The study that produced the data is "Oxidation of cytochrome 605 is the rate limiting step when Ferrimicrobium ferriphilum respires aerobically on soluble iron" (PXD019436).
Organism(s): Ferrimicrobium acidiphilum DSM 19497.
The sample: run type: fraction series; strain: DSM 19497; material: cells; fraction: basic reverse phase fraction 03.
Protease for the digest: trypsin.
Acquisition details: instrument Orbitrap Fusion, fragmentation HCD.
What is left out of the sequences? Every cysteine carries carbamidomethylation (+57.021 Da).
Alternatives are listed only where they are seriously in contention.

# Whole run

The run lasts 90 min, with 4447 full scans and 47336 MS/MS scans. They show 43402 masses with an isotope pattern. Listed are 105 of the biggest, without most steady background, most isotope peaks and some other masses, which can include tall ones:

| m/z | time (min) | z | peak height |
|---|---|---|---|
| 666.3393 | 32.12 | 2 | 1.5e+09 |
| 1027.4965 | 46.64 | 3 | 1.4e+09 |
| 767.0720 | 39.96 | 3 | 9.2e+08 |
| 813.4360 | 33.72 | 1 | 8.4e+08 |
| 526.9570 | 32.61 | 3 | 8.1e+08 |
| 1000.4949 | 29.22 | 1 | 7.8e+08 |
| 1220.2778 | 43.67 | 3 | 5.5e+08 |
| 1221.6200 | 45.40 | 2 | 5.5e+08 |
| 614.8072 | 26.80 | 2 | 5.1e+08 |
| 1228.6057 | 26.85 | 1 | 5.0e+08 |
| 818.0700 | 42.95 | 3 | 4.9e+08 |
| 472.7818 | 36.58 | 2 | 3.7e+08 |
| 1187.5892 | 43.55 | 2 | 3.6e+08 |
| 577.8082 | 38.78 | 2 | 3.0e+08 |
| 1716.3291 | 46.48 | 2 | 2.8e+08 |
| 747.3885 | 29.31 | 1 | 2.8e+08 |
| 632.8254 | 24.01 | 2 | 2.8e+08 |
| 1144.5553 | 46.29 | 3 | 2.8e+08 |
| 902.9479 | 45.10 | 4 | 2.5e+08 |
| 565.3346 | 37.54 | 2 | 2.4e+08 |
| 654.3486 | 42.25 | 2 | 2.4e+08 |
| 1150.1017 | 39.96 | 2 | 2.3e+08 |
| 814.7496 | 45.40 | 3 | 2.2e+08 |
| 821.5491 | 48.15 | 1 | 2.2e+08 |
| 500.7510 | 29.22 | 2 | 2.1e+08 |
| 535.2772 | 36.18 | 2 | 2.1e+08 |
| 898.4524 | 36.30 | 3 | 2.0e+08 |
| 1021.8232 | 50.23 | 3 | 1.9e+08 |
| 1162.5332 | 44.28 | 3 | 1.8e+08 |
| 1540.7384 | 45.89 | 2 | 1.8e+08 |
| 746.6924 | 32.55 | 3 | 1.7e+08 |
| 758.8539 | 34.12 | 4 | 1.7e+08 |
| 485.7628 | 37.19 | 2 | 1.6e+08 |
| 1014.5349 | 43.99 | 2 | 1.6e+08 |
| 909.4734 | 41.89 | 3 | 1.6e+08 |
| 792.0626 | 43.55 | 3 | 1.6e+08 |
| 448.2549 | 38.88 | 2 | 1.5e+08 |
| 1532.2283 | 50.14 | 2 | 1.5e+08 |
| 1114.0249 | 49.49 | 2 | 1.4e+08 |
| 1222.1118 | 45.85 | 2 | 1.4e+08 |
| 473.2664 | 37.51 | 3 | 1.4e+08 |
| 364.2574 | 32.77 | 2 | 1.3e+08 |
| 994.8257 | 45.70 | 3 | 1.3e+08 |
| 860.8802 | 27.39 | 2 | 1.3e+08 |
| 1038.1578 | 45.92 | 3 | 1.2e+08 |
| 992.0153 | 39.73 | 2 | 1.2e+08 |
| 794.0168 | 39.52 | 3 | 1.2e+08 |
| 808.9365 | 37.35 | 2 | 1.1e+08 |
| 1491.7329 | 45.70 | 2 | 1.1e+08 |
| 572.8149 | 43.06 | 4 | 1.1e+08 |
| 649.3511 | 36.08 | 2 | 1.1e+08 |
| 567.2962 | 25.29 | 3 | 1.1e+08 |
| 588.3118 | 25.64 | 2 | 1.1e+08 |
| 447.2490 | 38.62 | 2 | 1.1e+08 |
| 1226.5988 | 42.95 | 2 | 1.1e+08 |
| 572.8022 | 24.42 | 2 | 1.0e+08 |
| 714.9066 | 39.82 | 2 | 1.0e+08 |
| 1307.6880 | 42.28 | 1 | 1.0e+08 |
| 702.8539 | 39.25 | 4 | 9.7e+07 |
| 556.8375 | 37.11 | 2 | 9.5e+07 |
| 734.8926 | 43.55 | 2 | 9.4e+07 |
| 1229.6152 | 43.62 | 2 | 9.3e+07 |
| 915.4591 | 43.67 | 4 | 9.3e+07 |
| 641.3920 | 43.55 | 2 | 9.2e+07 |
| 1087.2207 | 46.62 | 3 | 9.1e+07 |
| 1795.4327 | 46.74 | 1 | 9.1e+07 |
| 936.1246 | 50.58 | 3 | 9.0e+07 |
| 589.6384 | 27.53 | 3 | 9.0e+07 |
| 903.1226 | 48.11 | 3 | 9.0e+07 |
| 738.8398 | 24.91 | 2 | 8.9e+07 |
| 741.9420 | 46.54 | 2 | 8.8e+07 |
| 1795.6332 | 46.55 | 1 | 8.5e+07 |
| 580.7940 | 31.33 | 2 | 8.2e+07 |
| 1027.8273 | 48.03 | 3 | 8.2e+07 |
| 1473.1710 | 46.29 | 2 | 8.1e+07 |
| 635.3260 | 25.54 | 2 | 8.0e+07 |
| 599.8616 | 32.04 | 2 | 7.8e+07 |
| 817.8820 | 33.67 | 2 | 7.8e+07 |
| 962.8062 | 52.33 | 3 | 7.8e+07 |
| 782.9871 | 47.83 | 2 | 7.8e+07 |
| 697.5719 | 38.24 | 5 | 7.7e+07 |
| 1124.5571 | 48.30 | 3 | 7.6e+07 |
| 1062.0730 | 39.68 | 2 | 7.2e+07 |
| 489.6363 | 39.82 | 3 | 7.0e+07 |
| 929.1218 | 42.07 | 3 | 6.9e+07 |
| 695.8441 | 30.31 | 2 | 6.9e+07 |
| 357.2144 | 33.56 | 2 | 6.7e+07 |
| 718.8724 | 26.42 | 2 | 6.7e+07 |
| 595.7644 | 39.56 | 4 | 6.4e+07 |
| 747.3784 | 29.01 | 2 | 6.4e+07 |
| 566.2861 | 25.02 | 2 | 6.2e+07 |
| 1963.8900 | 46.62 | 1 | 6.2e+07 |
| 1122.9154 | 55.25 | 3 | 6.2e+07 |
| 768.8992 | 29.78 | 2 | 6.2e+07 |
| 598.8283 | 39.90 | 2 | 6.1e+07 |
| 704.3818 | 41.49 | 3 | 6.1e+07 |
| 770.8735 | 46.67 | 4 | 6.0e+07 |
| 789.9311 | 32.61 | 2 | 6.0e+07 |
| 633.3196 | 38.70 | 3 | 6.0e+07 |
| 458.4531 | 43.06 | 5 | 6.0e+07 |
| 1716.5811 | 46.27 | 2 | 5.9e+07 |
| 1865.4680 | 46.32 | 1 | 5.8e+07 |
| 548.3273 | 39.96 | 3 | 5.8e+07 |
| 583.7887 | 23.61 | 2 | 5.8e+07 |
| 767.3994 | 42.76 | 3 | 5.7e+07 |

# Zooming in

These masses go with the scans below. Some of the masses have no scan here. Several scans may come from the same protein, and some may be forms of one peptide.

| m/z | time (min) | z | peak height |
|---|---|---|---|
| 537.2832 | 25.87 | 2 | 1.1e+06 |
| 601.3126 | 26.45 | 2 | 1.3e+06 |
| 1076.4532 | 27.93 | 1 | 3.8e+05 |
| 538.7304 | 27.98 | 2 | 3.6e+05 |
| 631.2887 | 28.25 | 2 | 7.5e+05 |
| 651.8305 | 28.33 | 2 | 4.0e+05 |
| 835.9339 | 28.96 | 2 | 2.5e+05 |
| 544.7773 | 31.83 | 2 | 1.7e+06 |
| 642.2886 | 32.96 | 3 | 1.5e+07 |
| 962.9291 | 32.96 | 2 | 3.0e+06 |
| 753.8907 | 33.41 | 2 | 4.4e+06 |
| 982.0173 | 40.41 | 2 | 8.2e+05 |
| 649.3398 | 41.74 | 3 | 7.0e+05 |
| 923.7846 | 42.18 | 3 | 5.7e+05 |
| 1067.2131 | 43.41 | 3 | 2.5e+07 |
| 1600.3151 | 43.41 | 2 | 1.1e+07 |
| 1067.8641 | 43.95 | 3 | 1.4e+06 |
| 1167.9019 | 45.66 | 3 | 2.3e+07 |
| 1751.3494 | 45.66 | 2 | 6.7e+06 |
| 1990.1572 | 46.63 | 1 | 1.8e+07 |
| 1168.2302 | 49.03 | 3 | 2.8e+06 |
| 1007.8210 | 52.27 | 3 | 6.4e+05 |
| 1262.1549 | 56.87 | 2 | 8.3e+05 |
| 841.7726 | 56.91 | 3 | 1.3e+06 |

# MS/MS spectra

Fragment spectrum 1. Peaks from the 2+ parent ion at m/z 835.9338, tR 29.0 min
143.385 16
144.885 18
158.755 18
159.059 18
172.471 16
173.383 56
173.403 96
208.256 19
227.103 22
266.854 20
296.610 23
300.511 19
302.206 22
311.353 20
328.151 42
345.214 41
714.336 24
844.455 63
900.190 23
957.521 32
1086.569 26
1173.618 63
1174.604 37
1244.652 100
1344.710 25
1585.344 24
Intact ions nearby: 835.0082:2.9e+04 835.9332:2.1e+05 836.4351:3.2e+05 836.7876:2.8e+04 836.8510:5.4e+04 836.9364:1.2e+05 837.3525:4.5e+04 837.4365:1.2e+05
Sequence: TPEVASELTAANAAPTK
Confidence: very likely, 90%
Other candidates: none
Fragment matches:
* 1244.652 = y13
* 1173.618 = y12
* 844.455 = y9
* 328.151 = b3
* 345.214 = y3
* 1086.569 = y11
* 714.336 = b7
* 227.103 = internal-PE

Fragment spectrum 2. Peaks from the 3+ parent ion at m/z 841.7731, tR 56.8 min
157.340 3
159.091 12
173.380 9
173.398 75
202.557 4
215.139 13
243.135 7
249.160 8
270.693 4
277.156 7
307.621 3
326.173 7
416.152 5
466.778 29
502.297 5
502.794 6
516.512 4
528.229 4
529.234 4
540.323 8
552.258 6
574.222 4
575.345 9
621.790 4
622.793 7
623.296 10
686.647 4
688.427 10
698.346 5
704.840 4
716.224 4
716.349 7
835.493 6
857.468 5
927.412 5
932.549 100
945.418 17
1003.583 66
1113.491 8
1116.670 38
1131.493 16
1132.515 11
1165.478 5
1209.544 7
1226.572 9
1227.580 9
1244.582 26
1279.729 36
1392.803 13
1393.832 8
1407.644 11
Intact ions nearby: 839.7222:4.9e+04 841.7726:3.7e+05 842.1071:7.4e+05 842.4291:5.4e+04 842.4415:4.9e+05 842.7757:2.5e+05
Sequence: Q[+0.9840]ITSDAVNDWLYIAPFITVIDK
Confidence: near certain, 98%
Other candidates: none
Fragment matches:
* 932.549 = y8
* 1003.583 = y9
* 1116.670 = y10
* 1279.729 = y11
* 466.778 = y8^2+
* 1244.582 = b11
* 945.418 = b9
* 1131.493 = b10
* 215.139 = a2
* 1392.803 = y12
* 159.091 = imm(W)
* 1407.644 = b12
* 688.427 = y6
* 1227.580 = b11-H2O iso1
* 1226.572 = b11-H2O
* 575.345 = y5
* 249.160 = internal-LY-CO
* 1113.491 = b10-H2O
* 326.173 = b3-H2O
* 277.156 = internal-LY
* 243.135 = b2
* 716.349 = b7
* 835.493 = y7
* 502.794 = y9^2+ iso1
* 502.297 = y9^2+
* 698.346 = b7-H2O
* 927.412 = b9-H2O
* 528.229 = b5-H2O

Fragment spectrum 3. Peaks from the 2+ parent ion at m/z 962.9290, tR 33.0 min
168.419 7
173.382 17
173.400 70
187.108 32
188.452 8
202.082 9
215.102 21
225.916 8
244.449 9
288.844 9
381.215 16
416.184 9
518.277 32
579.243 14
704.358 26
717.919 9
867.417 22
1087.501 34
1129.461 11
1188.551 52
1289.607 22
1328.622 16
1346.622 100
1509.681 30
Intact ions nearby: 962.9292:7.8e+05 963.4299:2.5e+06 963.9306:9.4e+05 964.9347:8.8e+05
Sequence: DVSNYGTTGYYWHYAK
Confidence: near certain, 99%
Other candidates: none
Fragment matches:
* 1346.622 = y11
* 1188.551 = y9
* 1087.501 = y8
* 187.108 = a2
* 518.277 = y4
* 1509.681 = y12
* 704.358 = y5
* 1289.607 = y10
* 867.417 = y6
* 215.102 = b2
* 1328.622 = y11-H2O
* 381.215 = y3
* 579.243 = b5
* 202.082 = internal-SN
* 416.184 = b4

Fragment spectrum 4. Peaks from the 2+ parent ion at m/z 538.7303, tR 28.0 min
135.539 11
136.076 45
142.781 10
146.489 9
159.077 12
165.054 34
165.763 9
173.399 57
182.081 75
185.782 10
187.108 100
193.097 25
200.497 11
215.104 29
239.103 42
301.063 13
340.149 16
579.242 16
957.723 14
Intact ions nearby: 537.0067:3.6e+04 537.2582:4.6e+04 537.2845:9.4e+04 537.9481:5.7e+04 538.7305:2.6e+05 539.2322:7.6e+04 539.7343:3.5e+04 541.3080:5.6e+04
Relative to scan 3, this peptide measures about 848.40 Da lighter. The peaks in common include scan 3's b2 and b5. Moved by the same mass: that scan's y8 to 239.103 (y2 here), y9 to 340.149 (y3 here).
Sequence: DVSNYGTTGY
Confidence: near certain, 99%
Other candidates: none
Fragment matches:
* 187.108 = a2
* 182.081 = y1
* 136.076 = imm(Y)
* 239.103 = y2
* 215.104 = b2
* 579.242 = b5
* 340.149 = y3
* 159.077 = internal-GT

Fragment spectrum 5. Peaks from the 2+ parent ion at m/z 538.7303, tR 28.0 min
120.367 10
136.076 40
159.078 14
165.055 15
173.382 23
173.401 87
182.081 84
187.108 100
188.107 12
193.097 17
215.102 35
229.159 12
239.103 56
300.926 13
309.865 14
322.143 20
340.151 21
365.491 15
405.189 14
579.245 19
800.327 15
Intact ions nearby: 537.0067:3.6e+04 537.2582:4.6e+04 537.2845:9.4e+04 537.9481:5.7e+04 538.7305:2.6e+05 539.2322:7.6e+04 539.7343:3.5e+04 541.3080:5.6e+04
The same precursor as scan 4 and at about the same time. The peaks in common include scan 4's b2, b5, y1, y2 and y3.
Sequence: DVSNYGTTGY
Confidence: near certain, 99%
Other candidates: none
Fragment matches:
* 187.108 = a2
* 182.081 = y1
* 239.103 = y2
* 136.076 = imm(Y)
* 215.102 = b2
* 340.151 = y3
* 322.143 = y3-H2O
* 579.245 = b5
* 159.078 = internal-GT

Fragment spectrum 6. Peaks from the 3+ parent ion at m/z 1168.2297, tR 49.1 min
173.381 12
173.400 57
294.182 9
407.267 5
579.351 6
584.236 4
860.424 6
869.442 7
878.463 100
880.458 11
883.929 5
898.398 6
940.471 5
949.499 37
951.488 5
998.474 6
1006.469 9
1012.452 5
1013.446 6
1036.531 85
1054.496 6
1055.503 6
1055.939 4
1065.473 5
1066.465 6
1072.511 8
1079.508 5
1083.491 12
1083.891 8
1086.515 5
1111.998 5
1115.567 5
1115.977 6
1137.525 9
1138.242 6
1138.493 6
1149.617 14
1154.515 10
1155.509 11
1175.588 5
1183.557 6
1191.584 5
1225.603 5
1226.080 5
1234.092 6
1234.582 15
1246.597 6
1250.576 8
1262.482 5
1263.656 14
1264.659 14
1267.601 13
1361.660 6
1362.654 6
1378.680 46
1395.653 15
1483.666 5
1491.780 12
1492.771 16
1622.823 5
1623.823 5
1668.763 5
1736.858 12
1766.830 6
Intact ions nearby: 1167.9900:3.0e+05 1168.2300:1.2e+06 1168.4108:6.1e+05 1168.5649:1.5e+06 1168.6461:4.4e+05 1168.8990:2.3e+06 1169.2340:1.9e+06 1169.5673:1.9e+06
Sequence: YFSN[+0.9840]ANSLNAALQSGQVNMIDNLSAPSDATLFK
Confidence: very likely, 85%
Other candidates: YFSNAN[+0.9840]SLNAALQSGQVNMIDNLSAPSDATLFK (long shot, 5%)
Fragment matches, assuming the first:
* 878.463 = y8
* 1036.531 = y10
* 1378.680 = y13
* 949.499 = y9
* 1492.771 = y14 iso1
* 1395.653 = b13
* 1149.617 = y11
* 1264.659 = y12 iso1
* 1263.656 = y12
* 1267.601 = b12
* 1491.780 = y14
* 1083.491 = b10
* 1736.858 = y16
* 1155.509 = b11 iso1
* 1154.515 = b11
* 294.182 = y2
* 1250.576 = b12-NH3
* 1066.465 = b10-NH3
* 898.398 = b8
* 579.351 = y5
* 860.424 = y16-NH3^2+
* 1362.654 = y13-NH3 iso1
* 1361.660 = y13-NH3
* 1766.830 = b17
* 1623.823 = y15 iso1
* 1012.452 = b9
* 1065.473 = b10-H2O
* 407.267 = y3
* 1622.823 = y15
* 584.236 = b5

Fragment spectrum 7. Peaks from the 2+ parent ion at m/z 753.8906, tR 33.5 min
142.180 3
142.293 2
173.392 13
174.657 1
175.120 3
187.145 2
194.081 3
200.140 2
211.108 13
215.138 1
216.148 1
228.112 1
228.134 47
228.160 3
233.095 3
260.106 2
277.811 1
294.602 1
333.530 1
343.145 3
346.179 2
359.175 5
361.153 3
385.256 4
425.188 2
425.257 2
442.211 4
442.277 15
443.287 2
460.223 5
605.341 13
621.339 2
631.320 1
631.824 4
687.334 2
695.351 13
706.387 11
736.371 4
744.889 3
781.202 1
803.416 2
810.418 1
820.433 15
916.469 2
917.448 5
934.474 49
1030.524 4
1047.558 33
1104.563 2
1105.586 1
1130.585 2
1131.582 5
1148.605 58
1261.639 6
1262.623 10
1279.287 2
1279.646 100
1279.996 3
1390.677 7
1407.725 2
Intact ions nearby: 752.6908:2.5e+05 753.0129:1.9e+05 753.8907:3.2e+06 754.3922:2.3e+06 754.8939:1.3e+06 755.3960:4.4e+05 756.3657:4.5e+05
Sequence: VQMTLNNTYGPLR
Confidence: near certain, 99%
Other candidates: none
Fragment matches:
* 1279.646 = y11
* 1148.605 = y10
* 934.474 = y8
* 228.134 = b2
* 1047.558 = y9
* 442.277 = y4
* 820.433 = y7
* 605.341 = y5
* 211.108 = b2-NH3
* 695.351 = y12-H2O^2+
* 706.387 = y6
* 1262.623 = y11-NH3
* 1390.677 = y12-NH3
* 1261.639 = y11-H2O
* 460.223 = b4
* 1131.582 = y10-NH3
* 359.175 = b3
* 917.448 = y8-NH3
* 442.211 = b4-H2O
* 1030.524 = y9-NH3
* 385.256 = y3
* 343.145 = internal-QMT-H2O
* 361.153 = internal-QMT
* 233.095 = internal-MT
* 175.120 = y1
* 744.889 = p-H2O^2+
* 1130.585 = y10-H2O
* 200.140 = a2
* 916.469 = y8-H2O
* 260.106 = internal-QM
* 187.145 = internal-TL-CO
* 346.179 = internal-MTL
* 631.320 = y11-H2O^2+
* 215.138 = internal-TL

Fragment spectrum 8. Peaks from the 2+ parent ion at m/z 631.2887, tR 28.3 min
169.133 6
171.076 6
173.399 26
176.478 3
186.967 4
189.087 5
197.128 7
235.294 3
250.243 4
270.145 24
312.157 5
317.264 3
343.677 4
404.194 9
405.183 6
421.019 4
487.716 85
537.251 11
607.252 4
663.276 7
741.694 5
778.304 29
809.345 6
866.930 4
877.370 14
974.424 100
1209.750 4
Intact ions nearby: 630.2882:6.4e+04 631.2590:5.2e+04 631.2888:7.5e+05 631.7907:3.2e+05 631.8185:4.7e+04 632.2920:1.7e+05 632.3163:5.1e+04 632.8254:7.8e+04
Sequence: STVPVDGSDTHF
Confidence: near certain, 99%
Other candidates: none
Fragment matches:
* 974.424 = y9
* 487.716 = y9^2+
* 778.304 = y7
* 270.145 = b3-H2O
* 877.370 = y8
* 537.251 = y10^2+
* 404.194 = y3
* 197.128 = internal-VP
* 663.276 = y6
* 169.133 = internal-VP-CO
* 171.076 = b2-H2O
* 189.087 = b2
* 312.157 = internal-PVD

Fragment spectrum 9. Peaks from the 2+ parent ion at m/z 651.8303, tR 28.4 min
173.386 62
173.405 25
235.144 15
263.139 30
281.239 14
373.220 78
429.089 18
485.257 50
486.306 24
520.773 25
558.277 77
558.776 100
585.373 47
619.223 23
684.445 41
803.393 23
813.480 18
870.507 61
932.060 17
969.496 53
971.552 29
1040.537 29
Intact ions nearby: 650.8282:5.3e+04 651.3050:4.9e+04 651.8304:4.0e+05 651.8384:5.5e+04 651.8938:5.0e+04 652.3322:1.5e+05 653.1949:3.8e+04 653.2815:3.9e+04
Sequence: DTDTGEVVIPTR
Confidence: near certain, 99%
Other candidates: none
Fragment matches:
* 373.220 = y3
* 870.507 = y8
* 585.373 = y5
* 684.445 = y6
* 971.552 = y9
* 486.306 = y4
* 619.223 = b6
* 813.480 = y7

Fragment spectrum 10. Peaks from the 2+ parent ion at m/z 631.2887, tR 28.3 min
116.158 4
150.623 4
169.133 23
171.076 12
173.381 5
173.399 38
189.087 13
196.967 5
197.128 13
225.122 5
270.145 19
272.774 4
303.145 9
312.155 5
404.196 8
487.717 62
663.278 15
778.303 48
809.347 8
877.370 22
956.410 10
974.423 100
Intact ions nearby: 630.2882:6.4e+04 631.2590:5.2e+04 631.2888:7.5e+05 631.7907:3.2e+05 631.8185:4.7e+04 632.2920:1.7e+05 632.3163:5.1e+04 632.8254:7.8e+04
The same precursor as scan 8 and at about the same time. Shared peaks include scan 8's b2, y3, y6, y7, y8, y9 and y9^2+.
Sequence: STVPVDGSDTHF
Confidence: near certain, 99%
Other candidates: none
Fragment matches:
* 974.423 = y9
* 487.717 = y9^2+
* 778.303 = y7
* 169.133 = internal-VP-CO
* 877.370 = y8
* 270.145 = b3-H2O
* 663.278 = y6
* 197.128 = internal-VP
* 189.087 = b2
* 171.076 = b2-H2O
* 956.410 = y9-H2O
* 303.145 = y2
* 404.196 = y3
* 312.155 = internal-PVD

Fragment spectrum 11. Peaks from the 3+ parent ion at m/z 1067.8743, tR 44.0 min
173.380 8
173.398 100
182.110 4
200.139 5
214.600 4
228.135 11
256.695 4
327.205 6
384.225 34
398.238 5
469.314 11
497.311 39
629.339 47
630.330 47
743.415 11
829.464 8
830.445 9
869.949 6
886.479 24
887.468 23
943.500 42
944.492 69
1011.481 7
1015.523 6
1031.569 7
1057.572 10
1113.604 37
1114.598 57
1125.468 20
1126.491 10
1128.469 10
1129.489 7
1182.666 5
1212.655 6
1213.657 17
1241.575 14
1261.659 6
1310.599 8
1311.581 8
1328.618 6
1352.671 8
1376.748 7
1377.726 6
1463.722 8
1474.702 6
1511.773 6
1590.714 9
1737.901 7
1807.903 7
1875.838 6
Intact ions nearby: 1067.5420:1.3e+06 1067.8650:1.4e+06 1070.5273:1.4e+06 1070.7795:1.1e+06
Sequence: NIVGIPTTAYTESYNLSYVGIGGSIPASAQ[+0.9840]R at M+1
Confidence: very likely, 85%
Other candidates: none
Fragment matches:
* 944.492 = y10
* 1114.598 = y12
* 630.330 = y6
* 497.311 = b5
* 1113.604 = b11-H2O
* 384.225 = b4
* 887.468 = y9
* 1213.657 = y13
* 743.415 = y7
* 228.135 = b2
* 1057.572 = y11
* 830.445 = y8
* 1352.671 = y26^2+
* 1376.748 = y14
* 1737.901 = b16
* 1807.903 = b17-NH3
* 327.205 = b3
* 200.139 = a2

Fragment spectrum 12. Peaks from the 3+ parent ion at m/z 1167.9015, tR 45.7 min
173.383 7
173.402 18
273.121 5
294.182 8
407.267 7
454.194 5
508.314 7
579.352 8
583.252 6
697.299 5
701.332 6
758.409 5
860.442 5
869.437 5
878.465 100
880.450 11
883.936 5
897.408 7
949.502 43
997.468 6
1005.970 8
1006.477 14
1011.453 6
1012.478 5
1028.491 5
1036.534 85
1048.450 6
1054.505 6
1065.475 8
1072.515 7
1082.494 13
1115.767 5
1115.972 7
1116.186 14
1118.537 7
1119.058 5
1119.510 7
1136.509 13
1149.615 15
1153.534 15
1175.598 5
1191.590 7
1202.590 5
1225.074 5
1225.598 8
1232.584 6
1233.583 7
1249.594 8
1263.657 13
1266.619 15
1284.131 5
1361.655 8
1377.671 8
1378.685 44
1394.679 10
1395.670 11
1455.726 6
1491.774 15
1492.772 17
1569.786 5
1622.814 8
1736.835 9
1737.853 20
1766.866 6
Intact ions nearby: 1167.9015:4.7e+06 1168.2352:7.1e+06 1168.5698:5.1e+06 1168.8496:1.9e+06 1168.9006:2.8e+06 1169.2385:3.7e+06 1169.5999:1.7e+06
Against scan 6, the neutral mass is about 0.98 Da lighter. Recurring here: that scan's y9, y10, y11, y12, y13, y14, y15 and y16. Moved by the same mass: scan 6's b5 to 583.252, b8 to 897.408, b9 to 1011.453, b10 to 1082.494, b11 to 1153.534.
Sequence: YFSNANSLNAALQSGQVNMIDNLSAPSDATLFK
Confidence: near certain, 99%
Other candidates: none
Fragment matches:
* 878.465 = y8
* 1036.534 = y10
* 1378.685 = y13
* 949.502 = y9
* 1492.772 = y14 iso1
* 1153.534 = b11
* 1491.774 = y14
* 1149.615 = y11
* 1266.619 = b12
* 1082.494 = b10
* 1263.657 = y12
* 1136.509 = b11-NH3
* 1395.670 = b13 iso1
* 1394.679 = b13
* 1736.835 = y16
* 294.182 = y2
* 1065.475 = b10-NH3
* 1249.594 = b12-NH3
* 579.352 = y5
* 1622.814 = y15
* 1361.655 = y13-NH3
* 407.267 = y3
* 508.314 = y4
* 897.408 = b8
* 1118.537 = y21^2+
* 583.252 = b5
* 1011.453 = b9
* 1054.505 = a10
* 697.299 = b6
* 273.121 = internal-SNA
* 860.442 = y8-H2O

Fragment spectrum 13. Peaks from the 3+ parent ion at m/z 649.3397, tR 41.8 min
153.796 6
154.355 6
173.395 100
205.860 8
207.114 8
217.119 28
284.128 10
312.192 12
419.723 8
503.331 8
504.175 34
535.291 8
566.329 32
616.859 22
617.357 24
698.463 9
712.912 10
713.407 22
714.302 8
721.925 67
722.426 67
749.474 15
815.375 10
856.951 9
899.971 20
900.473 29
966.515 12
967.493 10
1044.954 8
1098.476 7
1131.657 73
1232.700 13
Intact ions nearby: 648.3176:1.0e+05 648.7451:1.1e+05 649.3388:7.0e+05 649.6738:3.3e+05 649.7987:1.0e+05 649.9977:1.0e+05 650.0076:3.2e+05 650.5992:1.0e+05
Sequence: FSN[-17.0265]GDPLTPADVVFSLKR
Confidence: long shot, 35%
Other candidates: none
Fragment matches:
* 1131.657 = y10
* 722.426 = y13^2+ iso1
* 721.925 = y13^2+
* 504.175 = b5
* 566.329 = y10^2+
* 900.473 = y17^2+ iso1
* 617.357 = y11^2+ iso1
* 713.407 = y13-NH3^2+
* 616.859 = y11^2+
* 899.971 = y17^2+
* 749.474 = y6
* 1232.700 = y11
* 312.192 = internal-PLT
* 712.912 = y13-H2O^2+
* 714.302 = b7
* 207.114 = a2
* 503.331 = y4
* 1098.476 = b11

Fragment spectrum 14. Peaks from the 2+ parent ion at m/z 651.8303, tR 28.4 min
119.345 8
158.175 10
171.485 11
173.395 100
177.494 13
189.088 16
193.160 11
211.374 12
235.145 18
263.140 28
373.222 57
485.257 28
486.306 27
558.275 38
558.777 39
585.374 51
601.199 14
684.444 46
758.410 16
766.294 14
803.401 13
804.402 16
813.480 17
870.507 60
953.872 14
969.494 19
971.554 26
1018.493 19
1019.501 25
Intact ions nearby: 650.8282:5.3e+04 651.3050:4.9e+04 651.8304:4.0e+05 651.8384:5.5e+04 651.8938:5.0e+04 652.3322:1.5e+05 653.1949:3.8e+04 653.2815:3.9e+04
Same precursor as scan 9 and at about the same time. Shared peaks include scan 9's y3, y4, y5, y6, y7, y8 and y9.
Sequence: DTDTGEVVIPTR
Confidence: near certain, 99%
Other candidates: none
Fragment matches:
* 870.507 = y8
* 373.222 = y3
* 585.374 = y5
* 684.444 = y6
* 486.306 = y4
* 971.554 = y9
* 813.480 = y7
* 189.088 = a2

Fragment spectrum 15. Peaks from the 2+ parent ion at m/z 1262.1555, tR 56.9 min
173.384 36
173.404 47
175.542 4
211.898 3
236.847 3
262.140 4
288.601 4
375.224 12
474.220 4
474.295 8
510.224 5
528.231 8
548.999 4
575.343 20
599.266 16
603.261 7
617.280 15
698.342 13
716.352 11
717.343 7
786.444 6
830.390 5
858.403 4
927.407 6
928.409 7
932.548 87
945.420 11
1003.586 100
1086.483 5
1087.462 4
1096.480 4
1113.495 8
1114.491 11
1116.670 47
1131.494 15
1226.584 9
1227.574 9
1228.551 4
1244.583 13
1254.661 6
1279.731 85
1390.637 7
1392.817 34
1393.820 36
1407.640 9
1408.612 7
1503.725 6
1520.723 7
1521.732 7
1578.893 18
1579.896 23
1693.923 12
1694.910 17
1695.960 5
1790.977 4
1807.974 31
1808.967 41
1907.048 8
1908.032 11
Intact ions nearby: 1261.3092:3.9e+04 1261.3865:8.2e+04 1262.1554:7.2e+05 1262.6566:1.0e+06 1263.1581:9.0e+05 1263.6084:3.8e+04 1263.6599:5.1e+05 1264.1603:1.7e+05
Sequence: Q[+0.9840]ITSDAVNDWLYIAPFITVIDK
Confidence: toss-up, 40%
Other candidates: none
Fragment matches:
* 1003.586 = y9
* 932.548 = y8
* 1279.731 = y11
* 1116.670 = y10
* 1808.967 = y15 iso1
* 1393.820 = y12 iso1
* 1392.817 = y12
* 1807.974 = y15
* 1579.896 = y13 iso1
* 575.343 = y5
* 1578.893 = y13
* 599.266 = b6-H2O
* 1131.494 = b10
* 617.280 = b6
* 1244.583 = b11
* 698.342 = b7-H2O
* 1693.923 = y14
* 375.224 = y3
* 945.420 = b9
* 1114.491 = b10-H2O iso1
* 716.352 = b7
* 1226.584 = b11-H2O
* 1407.640 = b12
* 1113.495 = b10-H2O
* 1907.048 = y16
* 528.231 = b5-H2O
* 474.295 = y4
* 1521.732 = b13 iso1
* 928.409 = b9-H2O iso1
* 1390.637 = b12-NH3
* 1520.723 = b13
* 1503.725 = b13-NH3
* 927.407 = b9-H2O
* 830.390 = b8
* 262.140 = y2

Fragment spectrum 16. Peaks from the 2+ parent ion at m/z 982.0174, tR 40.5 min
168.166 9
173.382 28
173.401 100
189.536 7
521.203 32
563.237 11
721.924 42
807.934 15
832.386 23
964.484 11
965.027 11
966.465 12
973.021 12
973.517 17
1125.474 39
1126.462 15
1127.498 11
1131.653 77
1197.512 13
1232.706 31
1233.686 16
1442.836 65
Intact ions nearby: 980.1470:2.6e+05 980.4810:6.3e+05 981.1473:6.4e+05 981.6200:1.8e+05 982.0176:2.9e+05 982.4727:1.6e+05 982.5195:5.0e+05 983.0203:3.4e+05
Sequence: FSNGDPLTPADVVFSLKR
Confidence: toss-up, 60%
Other candidates: none
Fragment matches:
* 1131.653 = y10
* 1442.836 = y13
* 721.924 = y13^2+
* 521.203 = b5
* 1232.706 = y11
* 832.386 = b8
* 973.517 = p-NH3^2+
* 973.021 = p-H2O^2+

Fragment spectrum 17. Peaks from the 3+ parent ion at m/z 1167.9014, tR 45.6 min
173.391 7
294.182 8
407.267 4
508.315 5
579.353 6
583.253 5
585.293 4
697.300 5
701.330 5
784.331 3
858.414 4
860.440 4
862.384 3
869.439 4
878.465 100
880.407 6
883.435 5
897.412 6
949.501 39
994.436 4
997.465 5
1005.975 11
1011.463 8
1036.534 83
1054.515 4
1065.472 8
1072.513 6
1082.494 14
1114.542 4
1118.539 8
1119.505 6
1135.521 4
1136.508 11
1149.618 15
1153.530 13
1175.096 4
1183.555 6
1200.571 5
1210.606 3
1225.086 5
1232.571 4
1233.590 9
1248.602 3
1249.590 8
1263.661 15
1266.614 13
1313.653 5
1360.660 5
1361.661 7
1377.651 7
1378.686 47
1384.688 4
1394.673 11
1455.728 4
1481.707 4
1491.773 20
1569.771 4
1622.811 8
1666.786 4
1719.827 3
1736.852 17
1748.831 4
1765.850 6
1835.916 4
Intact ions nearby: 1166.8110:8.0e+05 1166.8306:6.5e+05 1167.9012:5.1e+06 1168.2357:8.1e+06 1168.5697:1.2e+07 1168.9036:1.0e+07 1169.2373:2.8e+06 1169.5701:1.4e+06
The same precursor as scan 12 and at about the same time. The peaks in common include that scan's y9, y10, y11, y12, y13, y14, y15 and y16.
Sequence: YFSNANSLNAALQSGQVNMIDNLSAPSDATLFK
Confidence: near certain, 99%
Other candidates: none
Fragment matches:
* 878.465 = y8
* 1036.534 = y10
* 1378.686 = y13
* 949.501 = y9
* 1491.773 = y14
* 1736.852 = y16
* 1263.661 = y12
* 1149.618 = y11
* 1082.494 = b10
* 1266.614 = b12
* 1153.530 = b11
* 1394.673 = b13
* 1136.508 = b11-NH3
* 1249.590 = b12-NH3
* 1065.472 = b10-NH3
* 294.182 = y2
* 1011.463 = b9
* 1622.811 = y15
* 1377.651 = b13-NH3
* 1361.661 = y13-NH3
* 1765.850 = b17
* 579.353 = y5
* 897.412 = b8
* 697.300 = b6
* 583.253 = b5
* 508.315 = y4
* 994.436 = b9-NH3
* 407.267 = y3
* 1481.707 = b14
* 1054.515 = y20^2+
* 1175.096 = y22^2+
* 1748.831 = b17-NH3
* 1135.521 = b11-H2O
* 1666.786 = b16
* 1835.916 = y17
* 585.293 = internal-PSDATL
* 1719.827 = y16-NH3
* 1248.602 = b12-H2O
* 1210.606 = y23^2+
* 784.331 = b7

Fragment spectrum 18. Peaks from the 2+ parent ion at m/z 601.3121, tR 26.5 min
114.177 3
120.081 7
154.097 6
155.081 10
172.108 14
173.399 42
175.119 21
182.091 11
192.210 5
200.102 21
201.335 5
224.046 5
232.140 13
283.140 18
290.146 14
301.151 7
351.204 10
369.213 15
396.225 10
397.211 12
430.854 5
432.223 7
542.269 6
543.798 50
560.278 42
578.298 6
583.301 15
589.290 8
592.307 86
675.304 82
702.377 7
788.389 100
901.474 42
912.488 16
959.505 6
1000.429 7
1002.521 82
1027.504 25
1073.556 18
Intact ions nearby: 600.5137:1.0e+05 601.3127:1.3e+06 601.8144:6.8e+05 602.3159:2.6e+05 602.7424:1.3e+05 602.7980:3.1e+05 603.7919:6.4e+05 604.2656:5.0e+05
Sequence: QATIIDQAEGR
Confidence: near certain, 99%
Other candidates: none
Fragment matches:
* 788.389 = y7
* 592.307 = p-H2O^2+
* 675.304 = y6
* 1002.521 = y9
* 901.474 = y8
* 560.278 = y5
* 1027.504 = b10
* 200.102 = b2
* 175.119 = y1
* 1073.556 = y10
* 283.140 = b3-H2O
* 172.108 = a2
* 232.140 = y2
* 397.211 = b4-NH3
* 182.091 = b2-H2O
* 396.225 = b4-H2O
* 301.151 = b3
* 432.223 = y4
* 542.269 = y5-H2O

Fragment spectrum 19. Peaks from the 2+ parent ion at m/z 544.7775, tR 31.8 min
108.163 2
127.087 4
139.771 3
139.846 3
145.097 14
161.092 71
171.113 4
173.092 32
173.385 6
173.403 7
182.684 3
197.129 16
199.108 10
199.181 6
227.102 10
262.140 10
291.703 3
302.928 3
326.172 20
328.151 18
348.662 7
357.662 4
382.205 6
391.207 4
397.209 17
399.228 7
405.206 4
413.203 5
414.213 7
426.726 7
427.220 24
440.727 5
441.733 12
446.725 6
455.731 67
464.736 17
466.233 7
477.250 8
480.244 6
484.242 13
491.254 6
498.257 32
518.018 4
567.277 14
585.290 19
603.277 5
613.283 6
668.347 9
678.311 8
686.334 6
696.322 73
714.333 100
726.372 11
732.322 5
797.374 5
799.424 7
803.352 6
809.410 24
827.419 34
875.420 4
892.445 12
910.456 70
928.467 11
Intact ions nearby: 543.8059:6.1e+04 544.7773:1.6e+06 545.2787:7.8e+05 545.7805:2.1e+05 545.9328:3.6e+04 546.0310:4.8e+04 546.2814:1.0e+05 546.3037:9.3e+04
Against scan 1, this peptide measures about 582.31 Da lighter. The peaks in common include that scan's b3 and b7. Moved by the same mass: scan 1's y9 to 262.140 (y3 here).
Sequence: TPEVASELTAA
Confidence: near certain, 99%
Other candidates: none
Fragment matches:
* 714.333 = b7
* 696.322 = b7-H2O
* 161.092 = y2
* 910.456 = b9-H2O
* 827.419 = b8
* 498.257 = b5
* 173.092 = internal-TA
* 427.220 = b4
* 809.410 = b8-H2O
* 326.172 = internal-PEV
* 585.290 = b6
* 328.151 = b3
* 397.209 = internal-PEVA
* 145.097 = internal-TA-CO
* 567.277 = b6-H2O
* 484.242 = internal-PEVAS
* 928.467 = b9
* 262.140 = y3
* 199.108 = b2
* 227.102 = internal-PE
* 399.228 = a4
* 799.424 = a8
* 613.283 = internal-PEVASE
* 686.334 = a7
* 480.244 = b5-H2O
* 171.113 = a2

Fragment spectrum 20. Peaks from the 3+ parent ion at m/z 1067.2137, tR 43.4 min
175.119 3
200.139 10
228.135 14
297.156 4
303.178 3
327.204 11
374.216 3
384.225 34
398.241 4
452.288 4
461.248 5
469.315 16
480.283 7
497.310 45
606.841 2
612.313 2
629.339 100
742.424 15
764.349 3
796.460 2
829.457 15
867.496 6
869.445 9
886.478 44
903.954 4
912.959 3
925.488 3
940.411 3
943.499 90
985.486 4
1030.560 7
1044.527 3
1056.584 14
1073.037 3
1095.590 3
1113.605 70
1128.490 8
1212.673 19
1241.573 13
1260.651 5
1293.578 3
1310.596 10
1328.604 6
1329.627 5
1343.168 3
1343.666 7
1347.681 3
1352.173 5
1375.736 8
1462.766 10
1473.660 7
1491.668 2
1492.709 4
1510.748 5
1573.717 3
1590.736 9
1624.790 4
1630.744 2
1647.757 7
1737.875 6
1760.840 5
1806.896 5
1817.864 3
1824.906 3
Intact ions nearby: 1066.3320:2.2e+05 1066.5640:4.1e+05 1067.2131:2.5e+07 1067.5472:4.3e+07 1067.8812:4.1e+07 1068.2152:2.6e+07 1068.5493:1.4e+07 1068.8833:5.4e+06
Sequence: NIVGIPTTAYTESYNLSYVGIGGSIPASAQR
Confidence: near certain, 99%
Other candidates: none
Fragment matches:
* 629.339 = y6
* 943.499 = y10
* 1113.605 = y12
* 497.310 = b5
* 886.478 = y9
* 384.225 = b4
* 1212.673 = y13
* 469.315 = a5
* 829.457 = y8
* 742.424 = y7
* 1056.584 = y11
* 228.135 = b2
* 327.204 = b3
* 200.139 = a2
* 1462.766 = y15
* 869.445 = y9-NH3
* 1375.736 = y14
* 480.283 = b5-NH3
* 1030.560 = b10
* 1343.666 = y26-NH3^2+
* 867.496 = b9
* 1737.875 = b16
* 1352.173 = y26^2+
* 461.248 = y4
* 1510.748 = b14
* 1806.896 = b17-H2O
* 1260.651 = b12
* 1624.790 = b15
* 1824.906 = b17
* 374.216 = y3
* 1343.168 = y26-H2O^2+
* 1095.590 = y12-H2O
* 1347.681 = b13
* 175.119 = y1
* 925.488 = y10-H2O
* 303.178 = y2
* 796.460 = b8
* 612.313 = y6-NH3
* 606.841 = y13^2+

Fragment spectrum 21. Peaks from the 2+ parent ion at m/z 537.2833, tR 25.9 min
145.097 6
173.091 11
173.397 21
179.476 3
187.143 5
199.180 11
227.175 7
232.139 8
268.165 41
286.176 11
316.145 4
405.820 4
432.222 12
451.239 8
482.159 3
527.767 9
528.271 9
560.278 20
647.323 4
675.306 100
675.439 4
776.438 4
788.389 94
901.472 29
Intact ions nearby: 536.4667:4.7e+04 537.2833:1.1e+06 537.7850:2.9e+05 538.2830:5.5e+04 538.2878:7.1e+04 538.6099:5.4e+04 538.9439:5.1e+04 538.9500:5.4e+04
Against scan 18, this peptide measures about 128.06 Da lighter. The peaks in common include that scan's y2, y4, y5, y6, y7 and y8. Shifted by that mass: that scan's b3 to 173.091 (b2 here).
Sequence: ATIIDQAEGR
Confidence: near certain, 99%
Other candidates: none
Fragment matches:
* 675.306 = y6
* 788.389 = y7
* 268.165 = b3-H2O
* 901.472 = y8
* 560.278 = y5
* 432.222 = y4
* 199.180 = internal-II-CO
* 286.176 = b3
* 173.091 = b2
* 528.271 = p-H2O^2+
* 451.239 = y8^2+
* 232.139 = y2
* 227.175 = internal-II
* 145.097 = a2

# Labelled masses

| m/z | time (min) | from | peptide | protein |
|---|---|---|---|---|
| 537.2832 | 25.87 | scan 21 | ATIIDQAEGR | hbpA |
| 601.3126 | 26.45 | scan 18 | QATIIDQAEGR | hbpA |
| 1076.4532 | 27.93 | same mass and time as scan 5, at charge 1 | DVSNYGTTGY | hbpA |
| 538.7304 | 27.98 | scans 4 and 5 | DVSNYGTTGY | hbpA |
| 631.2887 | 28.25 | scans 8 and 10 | STVPVDGSDTHF | dnaN |
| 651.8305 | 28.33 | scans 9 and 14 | DTDTGEVVIPTR | dnaN |
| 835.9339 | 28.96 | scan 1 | TPEVASELTAANAAPTK | hbpA |
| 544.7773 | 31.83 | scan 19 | TPEVASELTAA | hbpA |
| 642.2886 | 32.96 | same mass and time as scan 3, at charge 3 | DVSNYGTTGYYWHYAK | hbpA |
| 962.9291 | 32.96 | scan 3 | DVSNYGTTGYYWHYAK | hbpA |
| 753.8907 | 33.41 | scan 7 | VQMTLNNTYGPLR | hbpA |
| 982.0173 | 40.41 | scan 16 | FSNGDPLTPADVVFSLKR (uncertain) | hbpA, if the peptide is right |
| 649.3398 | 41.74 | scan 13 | FSN[-17.0265]GDPLTPADVVFSLKR (only a guess) | hbpA, if the peptide is right |
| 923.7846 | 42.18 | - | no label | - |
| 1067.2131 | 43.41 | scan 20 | NIVGIPTTAYTESYNLSYVGIGGSIPASAQR | hbpA |
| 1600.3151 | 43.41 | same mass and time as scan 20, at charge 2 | NIVGIPTTAYTESYNLSYVGIGGSIPASAQR | hbpA |
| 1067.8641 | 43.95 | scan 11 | NIVGIPTTAYTESYNLSYVGIGGSIPASAQ[+0.9840]R at M+1 | hbpA |
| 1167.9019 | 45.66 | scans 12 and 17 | YFSNANSLNAALQSGQVNMIDNLSAPSDATLFK | hbpA |
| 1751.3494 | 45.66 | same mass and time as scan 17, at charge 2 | YFSNANSLNAALQSGQVNMIDNLSAPSDATLFK | hbpA |
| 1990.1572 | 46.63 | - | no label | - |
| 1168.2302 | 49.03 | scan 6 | YFSN[+0.9840]ANSLNAALQSGQVNMIDNLSAPSDATLFK (site uncertain) | hbpA |
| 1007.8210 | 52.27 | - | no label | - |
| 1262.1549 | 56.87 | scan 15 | Q[+0.9840]ITSDAVNDWLYIAPFITVIDK (only a guess) | hbpA, if the peptide is right |
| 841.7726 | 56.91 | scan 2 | Q[+0.9840]ITSDAVNDWLYIAPFITVIDK | hbpA |

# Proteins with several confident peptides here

- Scans 1, 2, 3, 4, 5, 6, 7, 11, 12, 17, 18, 19, 20 and 21: 10 peptides of Heme-binding protein A (hbpA, A0A0D8FTQ9). These scans cover residues 234-266, 282-294, 412-455 and 468-520 of its 525 residues. Scans 13, 15 and 16 may belong here too.
- Scans 8, 9, 10 and 14: 2 peptides of DNA polymerase III subunit beta (dnaN, A0A0D8FT37). These scans cover residues 52-63 and 184-195 of its 368 residues.